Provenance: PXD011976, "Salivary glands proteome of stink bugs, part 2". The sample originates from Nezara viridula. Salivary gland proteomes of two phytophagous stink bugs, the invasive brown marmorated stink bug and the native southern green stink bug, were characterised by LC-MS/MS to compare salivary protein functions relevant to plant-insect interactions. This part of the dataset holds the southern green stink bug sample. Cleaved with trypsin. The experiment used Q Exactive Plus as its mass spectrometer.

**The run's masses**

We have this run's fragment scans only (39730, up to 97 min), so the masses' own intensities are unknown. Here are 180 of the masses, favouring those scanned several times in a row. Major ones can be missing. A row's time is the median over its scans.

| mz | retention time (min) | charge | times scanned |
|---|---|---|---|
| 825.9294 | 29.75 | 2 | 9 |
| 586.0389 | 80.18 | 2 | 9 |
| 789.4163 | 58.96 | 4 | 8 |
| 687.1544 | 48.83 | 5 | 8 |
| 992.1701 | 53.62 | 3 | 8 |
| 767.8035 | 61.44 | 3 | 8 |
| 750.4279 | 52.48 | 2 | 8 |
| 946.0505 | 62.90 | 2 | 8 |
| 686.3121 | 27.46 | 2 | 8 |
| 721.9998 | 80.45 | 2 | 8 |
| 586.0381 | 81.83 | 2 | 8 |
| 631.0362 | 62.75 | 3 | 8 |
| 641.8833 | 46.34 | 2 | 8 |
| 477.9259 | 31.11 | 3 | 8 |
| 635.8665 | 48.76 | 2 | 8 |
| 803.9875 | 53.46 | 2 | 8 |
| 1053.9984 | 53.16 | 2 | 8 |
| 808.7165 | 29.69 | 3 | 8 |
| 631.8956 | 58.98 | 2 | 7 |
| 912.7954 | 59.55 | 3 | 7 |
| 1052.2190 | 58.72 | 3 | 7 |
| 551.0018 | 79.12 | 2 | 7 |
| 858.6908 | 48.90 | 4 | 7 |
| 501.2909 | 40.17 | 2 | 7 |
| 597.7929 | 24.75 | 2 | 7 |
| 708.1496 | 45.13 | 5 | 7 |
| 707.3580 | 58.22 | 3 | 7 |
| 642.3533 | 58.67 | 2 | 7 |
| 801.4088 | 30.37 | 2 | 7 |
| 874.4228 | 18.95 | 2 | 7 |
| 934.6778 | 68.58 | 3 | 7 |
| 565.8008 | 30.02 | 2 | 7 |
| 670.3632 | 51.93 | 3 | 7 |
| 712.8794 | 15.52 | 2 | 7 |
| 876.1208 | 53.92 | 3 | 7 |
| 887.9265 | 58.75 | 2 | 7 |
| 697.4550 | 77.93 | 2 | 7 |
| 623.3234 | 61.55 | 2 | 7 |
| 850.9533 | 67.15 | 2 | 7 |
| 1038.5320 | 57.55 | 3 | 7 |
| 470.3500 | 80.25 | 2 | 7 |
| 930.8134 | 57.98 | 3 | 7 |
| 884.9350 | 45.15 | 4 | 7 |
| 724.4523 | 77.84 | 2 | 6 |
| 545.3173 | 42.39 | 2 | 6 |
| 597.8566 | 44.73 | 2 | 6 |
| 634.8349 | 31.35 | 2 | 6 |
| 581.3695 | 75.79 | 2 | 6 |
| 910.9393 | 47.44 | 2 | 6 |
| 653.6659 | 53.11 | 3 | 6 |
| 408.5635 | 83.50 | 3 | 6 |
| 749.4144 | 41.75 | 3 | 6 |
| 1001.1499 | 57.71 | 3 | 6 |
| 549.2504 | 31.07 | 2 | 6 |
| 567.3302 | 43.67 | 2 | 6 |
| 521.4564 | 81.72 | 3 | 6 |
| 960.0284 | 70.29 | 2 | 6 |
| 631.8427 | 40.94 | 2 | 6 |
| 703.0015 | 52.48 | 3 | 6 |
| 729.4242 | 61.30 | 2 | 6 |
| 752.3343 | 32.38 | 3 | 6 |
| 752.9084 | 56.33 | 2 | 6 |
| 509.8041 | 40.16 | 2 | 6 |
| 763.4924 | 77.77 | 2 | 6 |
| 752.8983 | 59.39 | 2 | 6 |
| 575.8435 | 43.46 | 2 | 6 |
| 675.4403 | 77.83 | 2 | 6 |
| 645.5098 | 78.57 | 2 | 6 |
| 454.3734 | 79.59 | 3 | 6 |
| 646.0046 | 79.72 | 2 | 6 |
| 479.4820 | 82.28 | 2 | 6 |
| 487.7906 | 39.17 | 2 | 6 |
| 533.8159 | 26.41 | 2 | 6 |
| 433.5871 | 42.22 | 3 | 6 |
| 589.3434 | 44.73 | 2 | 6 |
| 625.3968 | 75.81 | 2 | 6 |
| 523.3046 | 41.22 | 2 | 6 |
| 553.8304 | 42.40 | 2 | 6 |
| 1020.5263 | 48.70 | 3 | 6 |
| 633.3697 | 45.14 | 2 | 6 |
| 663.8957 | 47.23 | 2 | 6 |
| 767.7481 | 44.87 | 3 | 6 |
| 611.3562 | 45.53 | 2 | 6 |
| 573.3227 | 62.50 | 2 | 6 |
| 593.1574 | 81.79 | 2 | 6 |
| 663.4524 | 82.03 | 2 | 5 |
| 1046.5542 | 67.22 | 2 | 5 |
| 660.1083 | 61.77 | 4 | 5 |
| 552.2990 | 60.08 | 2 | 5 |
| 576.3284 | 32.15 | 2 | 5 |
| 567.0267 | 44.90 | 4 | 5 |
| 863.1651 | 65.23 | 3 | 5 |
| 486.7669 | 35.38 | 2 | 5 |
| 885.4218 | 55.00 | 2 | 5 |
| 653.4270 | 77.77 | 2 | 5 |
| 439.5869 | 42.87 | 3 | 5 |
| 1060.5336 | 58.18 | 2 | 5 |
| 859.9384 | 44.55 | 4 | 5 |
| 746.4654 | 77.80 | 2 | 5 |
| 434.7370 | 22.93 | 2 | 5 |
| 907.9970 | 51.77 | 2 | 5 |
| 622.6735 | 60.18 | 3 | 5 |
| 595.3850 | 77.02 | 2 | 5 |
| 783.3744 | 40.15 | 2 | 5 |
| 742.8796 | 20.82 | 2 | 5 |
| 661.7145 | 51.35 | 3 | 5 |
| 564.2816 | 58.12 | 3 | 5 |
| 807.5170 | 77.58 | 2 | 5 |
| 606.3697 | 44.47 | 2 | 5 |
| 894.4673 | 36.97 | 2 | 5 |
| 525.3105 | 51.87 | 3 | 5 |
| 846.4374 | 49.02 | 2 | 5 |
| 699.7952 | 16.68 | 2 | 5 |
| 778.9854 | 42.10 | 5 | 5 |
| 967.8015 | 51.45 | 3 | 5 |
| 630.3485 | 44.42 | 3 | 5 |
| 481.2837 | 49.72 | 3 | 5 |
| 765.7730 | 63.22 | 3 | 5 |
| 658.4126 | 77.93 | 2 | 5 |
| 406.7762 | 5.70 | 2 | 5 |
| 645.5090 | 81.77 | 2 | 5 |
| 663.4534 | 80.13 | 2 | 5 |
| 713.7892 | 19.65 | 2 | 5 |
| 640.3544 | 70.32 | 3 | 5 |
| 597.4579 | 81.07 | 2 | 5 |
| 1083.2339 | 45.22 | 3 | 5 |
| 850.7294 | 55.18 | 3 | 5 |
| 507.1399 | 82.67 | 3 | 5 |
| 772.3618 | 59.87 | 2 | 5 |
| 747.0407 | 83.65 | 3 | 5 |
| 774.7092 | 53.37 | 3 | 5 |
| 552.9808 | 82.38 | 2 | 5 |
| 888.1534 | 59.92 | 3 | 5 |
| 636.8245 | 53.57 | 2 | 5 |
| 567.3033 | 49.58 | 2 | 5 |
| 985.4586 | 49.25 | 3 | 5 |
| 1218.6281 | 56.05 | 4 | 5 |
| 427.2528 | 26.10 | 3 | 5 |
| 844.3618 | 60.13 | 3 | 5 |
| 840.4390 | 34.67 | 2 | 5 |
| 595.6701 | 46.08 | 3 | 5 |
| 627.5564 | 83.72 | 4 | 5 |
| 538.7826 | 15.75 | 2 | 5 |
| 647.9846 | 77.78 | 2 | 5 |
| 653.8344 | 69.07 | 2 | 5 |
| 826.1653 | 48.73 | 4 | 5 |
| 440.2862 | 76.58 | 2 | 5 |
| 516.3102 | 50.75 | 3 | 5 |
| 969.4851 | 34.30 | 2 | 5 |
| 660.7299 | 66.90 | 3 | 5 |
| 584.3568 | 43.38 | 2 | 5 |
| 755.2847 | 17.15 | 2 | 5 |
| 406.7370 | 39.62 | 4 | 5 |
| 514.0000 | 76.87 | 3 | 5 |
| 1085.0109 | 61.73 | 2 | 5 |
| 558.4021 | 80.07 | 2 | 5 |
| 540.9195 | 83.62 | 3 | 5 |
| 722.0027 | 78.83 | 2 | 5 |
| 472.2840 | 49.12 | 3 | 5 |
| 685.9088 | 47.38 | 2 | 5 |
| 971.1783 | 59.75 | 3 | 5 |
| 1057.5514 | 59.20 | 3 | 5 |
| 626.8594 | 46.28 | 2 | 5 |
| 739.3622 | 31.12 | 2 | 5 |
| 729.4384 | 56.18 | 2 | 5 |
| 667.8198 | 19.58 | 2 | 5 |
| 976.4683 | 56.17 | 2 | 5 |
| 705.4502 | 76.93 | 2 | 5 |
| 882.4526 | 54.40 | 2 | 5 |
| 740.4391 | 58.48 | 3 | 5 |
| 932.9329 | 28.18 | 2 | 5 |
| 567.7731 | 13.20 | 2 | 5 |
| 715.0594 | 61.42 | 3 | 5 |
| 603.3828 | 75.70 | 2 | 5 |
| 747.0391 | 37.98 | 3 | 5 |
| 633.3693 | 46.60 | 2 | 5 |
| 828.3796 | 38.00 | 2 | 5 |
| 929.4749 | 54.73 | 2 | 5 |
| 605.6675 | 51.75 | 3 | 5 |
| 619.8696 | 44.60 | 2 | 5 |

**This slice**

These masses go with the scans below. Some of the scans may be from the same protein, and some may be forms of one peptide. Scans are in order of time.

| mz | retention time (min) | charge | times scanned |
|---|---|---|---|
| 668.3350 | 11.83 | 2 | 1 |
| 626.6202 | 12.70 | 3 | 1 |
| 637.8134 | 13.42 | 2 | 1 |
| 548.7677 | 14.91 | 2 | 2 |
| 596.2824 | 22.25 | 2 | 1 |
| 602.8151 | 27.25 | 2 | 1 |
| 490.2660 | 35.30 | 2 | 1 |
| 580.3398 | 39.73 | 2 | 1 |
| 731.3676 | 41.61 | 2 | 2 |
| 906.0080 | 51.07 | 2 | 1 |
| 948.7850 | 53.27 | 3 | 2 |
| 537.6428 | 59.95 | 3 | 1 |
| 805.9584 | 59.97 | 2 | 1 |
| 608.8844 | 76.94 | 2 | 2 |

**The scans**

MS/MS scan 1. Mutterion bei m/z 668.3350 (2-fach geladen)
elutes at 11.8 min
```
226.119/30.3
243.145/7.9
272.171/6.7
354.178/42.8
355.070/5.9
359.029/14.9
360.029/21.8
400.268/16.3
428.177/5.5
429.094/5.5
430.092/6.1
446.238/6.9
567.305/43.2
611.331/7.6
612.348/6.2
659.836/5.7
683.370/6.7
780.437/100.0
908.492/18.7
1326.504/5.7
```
Fragment matches: {"y7": 780.437, "y10++": 567.305, "int. PQQ": 354.178, "int. PQ": 226.119, "y8": 908.492, "y3": 400.268, "y8-NH3++": 446.238, "y2": 272.171, "y5": 612.348, "b4": 428.177}
Proposed peptides:
* DSPQQPAPDKPR [0.99]

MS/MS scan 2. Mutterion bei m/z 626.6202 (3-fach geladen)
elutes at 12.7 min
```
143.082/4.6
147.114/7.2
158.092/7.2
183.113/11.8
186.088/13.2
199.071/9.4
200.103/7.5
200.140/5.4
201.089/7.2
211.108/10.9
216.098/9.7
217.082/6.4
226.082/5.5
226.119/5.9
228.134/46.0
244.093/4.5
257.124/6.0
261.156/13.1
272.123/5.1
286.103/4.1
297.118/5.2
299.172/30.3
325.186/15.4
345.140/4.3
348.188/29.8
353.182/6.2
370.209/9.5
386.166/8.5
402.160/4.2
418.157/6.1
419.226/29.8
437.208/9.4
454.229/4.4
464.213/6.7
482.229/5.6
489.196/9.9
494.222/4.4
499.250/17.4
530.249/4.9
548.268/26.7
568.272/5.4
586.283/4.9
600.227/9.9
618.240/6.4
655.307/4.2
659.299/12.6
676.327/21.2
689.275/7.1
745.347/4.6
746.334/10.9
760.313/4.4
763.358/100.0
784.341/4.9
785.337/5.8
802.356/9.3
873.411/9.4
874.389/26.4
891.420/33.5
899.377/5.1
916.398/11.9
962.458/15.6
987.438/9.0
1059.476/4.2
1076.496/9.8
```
Fragment matches: no assignments
Proposed peptides: unidentified

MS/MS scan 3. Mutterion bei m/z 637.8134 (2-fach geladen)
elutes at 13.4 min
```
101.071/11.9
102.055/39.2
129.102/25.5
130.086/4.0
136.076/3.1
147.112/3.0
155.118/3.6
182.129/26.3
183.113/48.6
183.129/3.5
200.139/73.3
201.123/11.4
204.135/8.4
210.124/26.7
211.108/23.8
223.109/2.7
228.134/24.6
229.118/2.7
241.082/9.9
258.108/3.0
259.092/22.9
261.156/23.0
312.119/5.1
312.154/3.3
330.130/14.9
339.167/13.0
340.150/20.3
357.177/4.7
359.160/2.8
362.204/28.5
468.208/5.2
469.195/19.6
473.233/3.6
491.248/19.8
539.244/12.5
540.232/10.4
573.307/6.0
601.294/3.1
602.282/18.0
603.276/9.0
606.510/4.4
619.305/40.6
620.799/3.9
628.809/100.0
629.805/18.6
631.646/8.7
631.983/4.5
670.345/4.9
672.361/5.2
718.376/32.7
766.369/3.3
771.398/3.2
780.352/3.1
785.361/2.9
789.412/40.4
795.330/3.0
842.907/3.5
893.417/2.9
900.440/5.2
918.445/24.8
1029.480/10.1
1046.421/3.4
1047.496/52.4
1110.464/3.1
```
Fragment matches: {"precursor-H2O++": 628.809, "a2": 200.139, "y10": 1047.496, "y6": 619.305, "y8": 789.412, "imm E": 102.055, "y7": 718.376, "y4": 362.204, "b2-H2O": 210.124, "y1-H2O": 129.102, "y9": 918.445, "b2": 228.134, "b2-NH3": 211.108, "y3": 261.156, "int. EE": 259.092, "b3-NH3": 340.150, "y5": 491.248, "b4-NH3": 469.195, "y6-NH3": 602.282, "int. EEA": 330.130, "b3-H2O": 339.167, "b5-H2O": 539.244, "a1": 101.071, "int. VE-CO": 201.123, "b5-NH3": 540.232, "y10-H2O": 1029.480, "int. EE-H2O": 241.082, "y2": 204.135, "b4-H2O": 468.208, "y9-H2O": 900.440, "int. EEA-H2O": 312.119, "b3": 357.177, "y1-NH3": 130.086, "y5-H2O": 473.233, "b7-H2O": 766.369, "y8-H2O": 771.398, "y6-H2O": 601.294, "int. QE": 258.108, "y1": 147.112, "int. QET": 359.160, "int. VE": 229.118}
Proposed peptides:
* QVEEAVQETGGK [0.99]

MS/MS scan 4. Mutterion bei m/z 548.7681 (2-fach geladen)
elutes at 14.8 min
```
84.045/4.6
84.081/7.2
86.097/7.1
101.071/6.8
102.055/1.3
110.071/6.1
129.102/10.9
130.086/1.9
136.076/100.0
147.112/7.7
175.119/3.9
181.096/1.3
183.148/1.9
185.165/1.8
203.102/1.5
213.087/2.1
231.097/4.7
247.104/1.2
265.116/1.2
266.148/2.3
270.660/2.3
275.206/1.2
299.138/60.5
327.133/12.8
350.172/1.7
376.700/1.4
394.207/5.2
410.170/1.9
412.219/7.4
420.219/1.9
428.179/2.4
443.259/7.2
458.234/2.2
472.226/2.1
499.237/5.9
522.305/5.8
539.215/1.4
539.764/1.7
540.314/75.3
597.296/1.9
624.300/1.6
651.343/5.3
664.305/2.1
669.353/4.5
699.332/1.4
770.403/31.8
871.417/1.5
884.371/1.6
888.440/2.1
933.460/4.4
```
Fragment matches: {"imm Y": 136.076, "y5": 540.314, "a2": 299.138, "y7": 770.403, "b2": 327.133, "y1-H2O": 129.102, "y1": 147.112, "y4": 443.259, "imm K-NH3": 84.081, "imm Q": 101.071, "y6-H2O": 651.343, "int. PPAQ": 394.207, "int. TE": 231.097, "imm E-H2O": 84.045, "y6": 669.353, "y8": 933.460, "b3": 428.179, "y5++": 270.660, "int. PPA": 266.148, "y8-H2O++": 458.234, "int. TE-H2O": 213.087, "y1-NH3": 130.086, "b3-H2O": 410.170, "precursor-H2O++": 539.764, "int. TE-CO": 203.102, "b4-H2O": 539.215, "y7-H2O++": 376.700, "imm E": 102.055, "int. YT": 265.116}
Proposed peptides:
* YYTEPPAQK [0.99]

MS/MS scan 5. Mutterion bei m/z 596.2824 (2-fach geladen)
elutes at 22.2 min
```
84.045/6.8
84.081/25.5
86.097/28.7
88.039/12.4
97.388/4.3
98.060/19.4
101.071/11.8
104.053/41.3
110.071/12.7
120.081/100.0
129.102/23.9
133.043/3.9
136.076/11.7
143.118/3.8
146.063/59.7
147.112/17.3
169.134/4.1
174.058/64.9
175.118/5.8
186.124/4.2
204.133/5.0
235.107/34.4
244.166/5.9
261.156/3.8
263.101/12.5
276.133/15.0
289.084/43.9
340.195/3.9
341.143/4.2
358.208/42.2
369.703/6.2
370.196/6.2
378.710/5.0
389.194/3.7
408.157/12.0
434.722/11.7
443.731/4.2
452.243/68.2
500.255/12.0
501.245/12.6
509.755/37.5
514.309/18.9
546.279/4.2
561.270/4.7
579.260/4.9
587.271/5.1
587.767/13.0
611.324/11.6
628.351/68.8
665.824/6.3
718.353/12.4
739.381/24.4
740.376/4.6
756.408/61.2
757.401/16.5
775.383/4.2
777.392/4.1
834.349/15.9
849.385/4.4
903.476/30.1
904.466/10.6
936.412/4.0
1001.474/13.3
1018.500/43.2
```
Fragment matches: {"imm F": 120.081, "y6": 628.351, "y8++": 452.243, "b1": 174.058, "y7": 756.408, "a1": 146.063, "b2": 289.084, "y9": 1018.500, "y4": 358.208, "imm M": 104.053, "y9++": 509.755, "int. DF-CO": 235.107, "y8": 903.476, "imm K-NH3": 84.081, "y7-NH3": 739.381, "y1-H2O": 129.102, "y5": 514.309, "y1": 147.112, "b6": 834.349, "int. FQ": 276.133, "y9-NH3": 1001.474, "precursor-NH3++": 587.767, "y9-NH3++": 501.245, "int. DF": 263.101, "imm D": 88.039, "a3": 408.157, "imm Q": 101.071, "y6-NH3": 611.324, "imm Q-NH3": 84.045, "y7-NH3++": 370.196, "precursor-H2O++": 587.271, "y7++": 378.710, "y2": 204.133, "y8-NH3++": 443.731, "int. FQNR": 546.279, "y2-H2O": 186.124, "y4-H2O": 340.195, "y3": 261.156}
Proposed peptides:
* (ac)-MDFQNRPGGK [0.99]

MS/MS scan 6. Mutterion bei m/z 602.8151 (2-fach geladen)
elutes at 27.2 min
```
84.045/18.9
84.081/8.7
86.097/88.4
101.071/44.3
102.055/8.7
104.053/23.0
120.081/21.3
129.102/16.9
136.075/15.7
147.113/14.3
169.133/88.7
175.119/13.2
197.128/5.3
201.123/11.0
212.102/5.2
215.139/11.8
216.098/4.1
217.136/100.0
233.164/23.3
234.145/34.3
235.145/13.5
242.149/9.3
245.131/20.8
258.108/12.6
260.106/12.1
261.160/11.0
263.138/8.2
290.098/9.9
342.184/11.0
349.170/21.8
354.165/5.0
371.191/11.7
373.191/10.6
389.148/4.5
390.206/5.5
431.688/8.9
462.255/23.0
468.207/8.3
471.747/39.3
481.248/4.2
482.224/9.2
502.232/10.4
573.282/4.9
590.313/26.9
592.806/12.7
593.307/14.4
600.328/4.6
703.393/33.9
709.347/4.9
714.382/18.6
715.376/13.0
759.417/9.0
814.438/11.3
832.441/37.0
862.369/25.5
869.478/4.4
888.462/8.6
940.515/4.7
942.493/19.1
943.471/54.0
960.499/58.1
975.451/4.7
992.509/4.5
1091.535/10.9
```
Fragment matches: {"a2": 217.136, "imm L/I": 86.097, "y8": 960.499, "y8-NH3": 943.471, "imm Q": 101.071, "y8-H2O++": 471.747, "y7": 832.441, "y2": 234.145, "y6": 703.393, "y5": 590.313, "y4": 462.255, "imm M": 104.053, "y3": 349.170, "b2": 245.131, "y8-H2O": 942.493, "imm E-H2O": 84.045, "y1-H2O": 129.102, "y1": 147.113, "int. QE": 258.108, "int. MQ": 260.106, "int. QEI": 371.191, "y7-H2O": 814.438, "y9": 1091.535, "b3": 373.191, "b4": 502.232, "int. IQ": 242.149, "imm K-NH3": 84.081, "imm E": 102.055, "y5-NH3": 573.282, "int. MQE": 389.148}
Proposed peptides:
* LMQEIQLDSK [0.99]

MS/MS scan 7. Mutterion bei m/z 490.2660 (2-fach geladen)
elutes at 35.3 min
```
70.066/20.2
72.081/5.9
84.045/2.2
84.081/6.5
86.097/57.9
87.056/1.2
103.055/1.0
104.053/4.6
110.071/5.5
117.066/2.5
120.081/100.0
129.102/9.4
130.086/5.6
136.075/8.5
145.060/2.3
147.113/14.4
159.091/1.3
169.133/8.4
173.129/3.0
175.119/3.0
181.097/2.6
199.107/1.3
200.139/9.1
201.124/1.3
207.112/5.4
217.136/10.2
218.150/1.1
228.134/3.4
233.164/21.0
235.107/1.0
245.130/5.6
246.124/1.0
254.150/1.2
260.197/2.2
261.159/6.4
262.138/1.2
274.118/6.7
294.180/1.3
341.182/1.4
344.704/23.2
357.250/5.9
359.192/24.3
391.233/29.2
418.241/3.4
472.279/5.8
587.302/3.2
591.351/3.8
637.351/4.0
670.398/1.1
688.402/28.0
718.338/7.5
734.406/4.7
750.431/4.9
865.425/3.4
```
Fragment matches: {"imm F": 120.081, "y3": 391.233, "y6": 688.402, "y6++": 344.704, "imm P": 70.066, "y1": 147.113, "y1-H2O": 129.102, "b3-H2O": 274.118, "imm K-NH3": 84.081, "imm V": 72.081, "y1-NH3": 130.086, "int. FP": 245.130, "int. SF-CO": 207.112, "y5": 591.351, "y7++": 418.241, "int. TV-CO": 173.129, "int. PT-H2O": 181.097, "a2": 117.066, "b2": 145.060, "int. TV": 201.124, "int. PT": 199.107, "y2": 294.180, "y6-H2O": 670.398, "int. SF": 235.107}
Proposed peptides:
* GSFPTVPFK [0.99]

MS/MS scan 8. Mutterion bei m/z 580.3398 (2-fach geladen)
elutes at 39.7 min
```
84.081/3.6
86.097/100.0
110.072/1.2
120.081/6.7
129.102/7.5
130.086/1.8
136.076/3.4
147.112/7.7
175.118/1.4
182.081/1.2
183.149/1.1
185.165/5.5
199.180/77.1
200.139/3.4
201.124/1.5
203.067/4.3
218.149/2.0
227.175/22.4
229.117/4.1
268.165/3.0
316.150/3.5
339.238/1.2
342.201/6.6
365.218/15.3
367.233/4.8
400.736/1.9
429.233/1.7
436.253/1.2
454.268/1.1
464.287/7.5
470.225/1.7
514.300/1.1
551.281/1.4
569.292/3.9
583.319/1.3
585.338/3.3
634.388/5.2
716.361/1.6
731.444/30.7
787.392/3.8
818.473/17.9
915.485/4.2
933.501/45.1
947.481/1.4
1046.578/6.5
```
Fragment matches: {"imm L/I": 86.097, "a2": 199.180, "y9": 933.501, "y7": 731.444, "b2": 227.175, "y8": 818.473, "y3": 365.218, "y1": 147.112, "y1-H2O": 129.102, "y4": 464.287, "imm F": 120.081, "b3": 342.201, "y10": 1046.578, "y6": 634.388, "int. PGLV": 367.233, "int. DS": 203.067, "y9-H2O": 915.485, "int. LD": 229.117, "imm K-NH3": 84.081, "int. LDS": 316.150, "y2-H2O": 200.139, "int. PGLVFA": 585.338, "int. PGL": 268.165, "y2": 218.149, "y8-H2O++": 400.736, "y1-NH3": 130.086, "b4": 429.233, "y2-NH3": 201.124, "int. PGLVF": 514.300}
Proposed peptides:
* LLDSPGLVFAK [0.99]

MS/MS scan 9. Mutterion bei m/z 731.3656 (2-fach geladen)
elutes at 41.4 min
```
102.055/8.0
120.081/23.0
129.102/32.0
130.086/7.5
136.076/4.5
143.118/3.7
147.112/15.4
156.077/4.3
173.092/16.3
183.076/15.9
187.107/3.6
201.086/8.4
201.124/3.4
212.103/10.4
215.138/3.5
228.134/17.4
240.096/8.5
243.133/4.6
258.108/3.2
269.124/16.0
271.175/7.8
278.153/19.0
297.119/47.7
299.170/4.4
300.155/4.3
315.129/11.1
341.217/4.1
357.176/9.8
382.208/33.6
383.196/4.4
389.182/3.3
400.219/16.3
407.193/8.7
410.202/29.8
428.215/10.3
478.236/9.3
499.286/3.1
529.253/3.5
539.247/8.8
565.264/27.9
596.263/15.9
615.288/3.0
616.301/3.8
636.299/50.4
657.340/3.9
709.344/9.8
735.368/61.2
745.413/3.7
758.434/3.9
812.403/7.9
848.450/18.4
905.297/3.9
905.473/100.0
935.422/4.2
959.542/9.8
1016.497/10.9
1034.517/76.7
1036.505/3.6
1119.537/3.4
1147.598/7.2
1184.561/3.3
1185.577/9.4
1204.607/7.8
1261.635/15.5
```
Fragment matches: {"y9": 905.473, "y10": 1034.517, "y7": 735.368, "y6": 636.299, "b4-H2O": 297.119, "y1-H2O": 129.102, "b5-H2O": 410.202, "y5": 565.264, "y2": 278.153, "y8": 848.450, "int. GGL": 228.134, "a2": 173.092, "a5": 400.219, "b7-H2O": 596.263, "b2-H2O": 183.076, "y13": 1261.635, "y1": 147.112, "b4": 315.129, "y10-H2O": 1016.497, "b5": 428.215, "b8-H2O": 709.344, "int. GGLE": 357.176, "y4": 478.236, "b6-H2O": 539.247, "y3": 407.193, "b3-H2O": 240.096, "b2": 201.086, "a1": 102.055, "y12": 1204.607, "y1-NH3": 130.086, "y11": 1147.598, "int. LE": 243.133, "int. AGGL": 299.170, "int. GLE": 300.155, "int. GLVA": 341.217, "int. LE-CO": 215.138, "y3-H2O": 389.182, "b3": 258.108}
Proposed peptides:
* EAGGLEGLVASAEMK [0.99]

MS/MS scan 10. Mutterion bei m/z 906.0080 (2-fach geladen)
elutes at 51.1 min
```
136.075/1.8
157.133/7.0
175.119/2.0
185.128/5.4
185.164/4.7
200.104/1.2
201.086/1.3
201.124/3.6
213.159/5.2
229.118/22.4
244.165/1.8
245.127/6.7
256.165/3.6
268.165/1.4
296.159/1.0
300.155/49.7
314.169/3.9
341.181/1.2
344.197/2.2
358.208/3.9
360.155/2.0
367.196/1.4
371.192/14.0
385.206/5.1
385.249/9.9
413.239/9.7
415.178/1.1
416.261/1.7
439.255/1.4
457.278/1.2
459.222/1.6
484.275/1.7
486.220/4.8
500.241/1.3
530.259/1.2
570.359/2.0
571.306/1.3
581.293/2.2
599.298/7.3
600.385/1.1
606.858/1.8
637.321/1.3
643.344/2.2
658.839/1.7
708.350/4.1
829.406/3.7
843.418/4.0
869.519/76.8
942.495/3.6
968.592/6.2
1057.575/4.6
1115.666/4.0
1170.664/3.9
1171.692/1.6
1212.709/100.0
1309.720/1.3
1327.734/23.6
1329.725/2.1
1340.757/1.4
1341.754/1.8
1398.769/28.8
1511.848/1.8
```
Fragment matches: {"y11": 1212.709, "y8": 869.519, "b3": 300.155, "y13": 1398.769, "y12": 1327.734, "b2": 229.118, "int. AIAD": 371.192, "b4": 413.239, "b6": 599.298, "int. AI-CO": 157.133, "int. PF": 245.127, "y9": 968.592, "int. AI": 185.128, "int. EAIA": 385.206, "b8": 843.418, "y10": 1115.666, "int. EAI": 314.169, "b9": 942.495, "a2": 201.124, "int. AIA": 256.165, "int. PFV": 344.197, "b6-H2O": 581.293, "y1": 175.119, "int. DPF": 360.155, "y11++": 606.858, "y14": 1511.848, "b5": 484.275, "y3": 416.261, "int. DPFV": 459.222, "int. VPA": 268.165, "y12-H2O": 1309.720, "a6": 571.306, "int. EA": 201.086, "int. PATA": 341.181, "y5": 600.385, "int. EAI-H2O": 296.159}
Proposed peptides:
* VEAIADPFVPATAILQR [0.99]

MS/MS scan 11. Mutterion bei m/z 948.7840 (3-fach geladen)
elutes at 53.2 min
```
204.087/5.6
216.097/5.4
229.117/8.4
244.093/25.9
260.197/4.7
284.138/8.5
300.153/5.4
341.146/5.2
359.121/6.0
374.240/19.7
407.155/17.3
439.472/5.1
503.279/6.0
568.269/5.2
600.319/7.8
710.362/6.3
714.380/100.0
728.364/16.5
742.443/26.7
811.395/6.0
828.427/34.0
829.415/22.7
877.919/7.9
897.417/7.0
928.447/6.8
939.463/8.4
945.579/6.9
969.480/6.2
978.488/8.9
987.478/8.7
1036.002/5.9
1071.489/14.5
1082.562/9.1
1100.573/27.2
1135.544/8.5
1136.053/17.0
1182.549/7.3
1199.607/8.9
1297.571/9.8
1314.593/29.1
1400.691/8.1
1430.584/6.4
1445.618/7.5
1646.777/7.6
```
Fragment matches: {"y6": 714.380, "y7": 828.427, "y11": 1314.593, "b11": 1100.573, "int. DQ": 244.093, "b8": 829.415, "y3": 374.240, "b7": 728.364, "y9": 1071.489, "y11-NH3": 1297.571, "b11-H2O": 1082.562, "b10": 987.478, "y8-NH3": 939.463, "int. VE": 229.117, "y12": 1445.618, "y10-NH3": 1182.549, "b7-H2O": 710.362, "b10-H2O": 969.480, "y4": 503.279, "b8-H2O": 811.395, "int. DQD": 359.121, "int. VEA": 300.153, "int. DQ-CO": 216.097, "int. PNENI": 568.269, "int. PNE": 341.146, "y2": 260.197}
Proposed peptides:
* GPLSMLETTGIVEAMDQDQNPNENIK [0.90]

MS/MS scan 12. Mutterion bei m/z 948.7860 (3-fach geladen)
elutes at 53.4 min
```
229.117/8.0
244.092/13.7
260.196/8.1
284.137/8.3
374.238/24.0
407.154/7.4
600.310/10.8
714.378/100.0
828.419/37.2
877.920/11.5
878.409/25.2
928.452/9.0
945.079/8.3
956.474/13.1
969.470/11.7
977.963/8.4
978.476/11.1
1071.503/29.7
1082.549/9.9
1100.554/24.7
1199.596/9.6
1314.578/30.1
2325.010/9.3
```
Same precursor as scan 11 and at about the same time. Recurring here: scan 11's b11, y2, y3, y6, y7, y9 and y11.
Fragment matches: {"y6": 714.378, "y7": 828.419, "y11": 1314.578, "y9": 1071.503, "b11": 1100.554, "y3": 374.238, "int. DQ": 244.092, "y8": 956.474, "b10-H2O": 969.470, "b11-H2O": 1082.549, "b22-NH3": 2325.010, "y2": 260.196, "int. VE": 229.117}
Proposed peptides:
* GPLSMLETTGIVEAMDQDQNPNENIK [0.90]

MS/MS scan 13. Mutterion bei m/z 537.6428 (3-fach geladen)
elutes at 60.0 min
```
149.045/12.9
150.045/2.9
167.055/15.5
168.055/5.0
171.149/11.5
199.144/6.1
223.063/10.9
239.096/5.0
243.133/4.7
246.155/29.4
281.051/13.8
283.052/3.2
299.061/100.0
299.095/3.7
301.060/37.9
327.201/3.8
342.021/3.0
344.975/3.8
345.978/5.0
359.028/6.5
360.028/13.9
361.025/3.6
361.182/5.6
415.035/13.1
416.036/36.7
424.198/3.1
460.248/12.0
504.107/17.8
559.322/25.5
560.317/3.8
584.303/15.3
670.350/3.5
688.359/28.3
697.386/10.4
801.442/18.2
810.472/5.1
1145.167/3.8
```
Fragment matches: {"y2": 246.155, "y6": 688.359, "y5": 559.322, "y7": 801.442, "b6": 584.303, "y4": 460.248, "a2": 171.149, "b7": 697.386, "b2": 199.144, "y3": 361.182, "b8": 810.472, "b3": 327.201, "y6-H2O": 670.350}
Proposed peptides:
* VVQAADIILEVVDAR [0.99]

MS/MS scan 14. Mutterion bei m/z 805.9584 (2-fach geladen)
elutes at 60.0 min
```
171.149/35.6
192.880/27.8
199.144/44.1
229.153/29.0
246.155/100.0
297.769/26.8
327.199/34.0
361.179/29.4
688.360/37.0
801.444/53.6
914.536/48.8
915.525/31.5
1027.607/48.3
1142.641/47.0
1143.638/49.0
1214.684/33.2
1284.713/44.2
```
The same neutral mass as scan 13, at another charge and at about the same time. Shared peaks include scan 13's b2, b3, y2, y3, y6 and y7.
Fragment matches: {"y2": 246.155, "y7": 801.444, "y10 iso1": 1143.638, "y8": 914.536, "y9": 1027.607, "y10": 1142.641, "y12": 1284.713, "b2": 199.144, "y6": 688.360, "a2": 171.149, "b3": 327.199, "y3": 361.179}
Proposed peptides:
* VVQAADIILEVVDAR [0.99]

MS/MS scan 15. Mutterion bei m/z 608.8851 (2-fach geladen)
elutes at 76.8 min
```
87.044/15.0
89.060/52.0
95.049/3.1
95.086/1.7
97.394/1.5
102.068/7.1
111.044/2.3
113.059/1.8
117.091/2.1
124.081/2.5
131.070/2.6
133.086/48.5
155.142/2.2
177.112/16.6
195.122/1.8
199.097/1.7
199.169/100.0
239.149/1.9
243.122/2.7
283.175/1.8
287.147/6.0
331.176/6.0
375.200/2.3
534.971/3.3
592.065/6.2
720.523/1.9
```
Fragment matches: no assignments
Proposed peptides: unknown

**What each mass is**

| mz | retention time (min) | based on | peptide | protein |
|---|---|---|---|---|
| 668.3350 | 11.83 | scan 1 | DSPQQPAPDKPR | Splicing factor 3A subunit 2 (A0A9P0E754) |
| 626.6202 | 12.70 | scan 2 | unlabelled | - |
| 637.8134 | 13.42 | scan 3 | QVEEAVQETGGK | Guanine nucleotide-binding protein-like 3 homolog (A0A9P0MV00) |
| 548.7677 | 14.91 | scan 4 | YYTEPPAQK | Guanine nucleotide-binding protein-like 3 homolog (A0A9P0MV00) |
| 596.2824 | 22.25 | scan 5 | (ac)-MDFQNRPGGK | Splicing factor 3A subunit 2 (A0A9P0E754) |
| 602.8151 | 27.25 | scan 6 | LMQEIQLDSK | Guanine nucleotide-binding protein-like 3 homolog (A0A9P0MV00) |
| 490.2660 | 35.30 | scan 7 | GSFPTVPFK | Guanine nucleotide-binding protein-like 3 homolog (A0A9P0MV00) |
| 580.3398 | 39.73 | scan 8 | LLDSPGLVFAK | Guanine nucleotide-binding protein-like 3 homolog (A0A9P0MV00) |
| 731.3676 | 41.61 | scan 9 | EAGGLEGLVASAEMK | Guanine nucleotide-binding protein-like 3 homolog (A0A9P0MV00) |
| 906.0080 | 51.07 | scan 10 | VEAIADPFVPATAILQR | Guanine nucleotide-binding protein-like 3 homolog (A0A9P0MV00) |
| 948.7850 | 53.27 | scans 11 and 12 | GPLSMLETTGIVEAMDQDQNPNENIK | Guanine nucleotide-binding protein-like 3 homolog (A0A9P0MV00) |
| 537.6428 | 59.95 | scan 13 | VVQAADIILEVVDAR | Guanine nucleotide-binding protein-like 3 homolog (A0A9P0MV00) |
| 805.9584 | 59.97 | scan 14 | VVQAADIILEVVDAR | Guanine nucleotide-binding protein-like 3 homolog (A0A9P0MV00) |
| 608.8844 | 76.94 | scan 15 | unlabelled | - |

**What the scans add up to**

- Scans 1 and 5: 2 peptides of Splicing factor 3A subunit 2 (NEZAVI_LOCUS5526, A0A9P0E754). These scans cover residues 1-10 and 92-103 of its 276 residues.
- Scans 3, 4, 6, 7, 8, 9, 10, 11, 12, 13 and 14: 9 peptides of Guanine nucleotide-binding protein-like 3 homolog (NEZAVI_LOCUS13660, A0A9P0MV00). These scans cover residues 95-109, 143-157, 166-177, 204-212, 303-312, 315-325, 343-359, 417-425 and 464-489 of its 565 residues.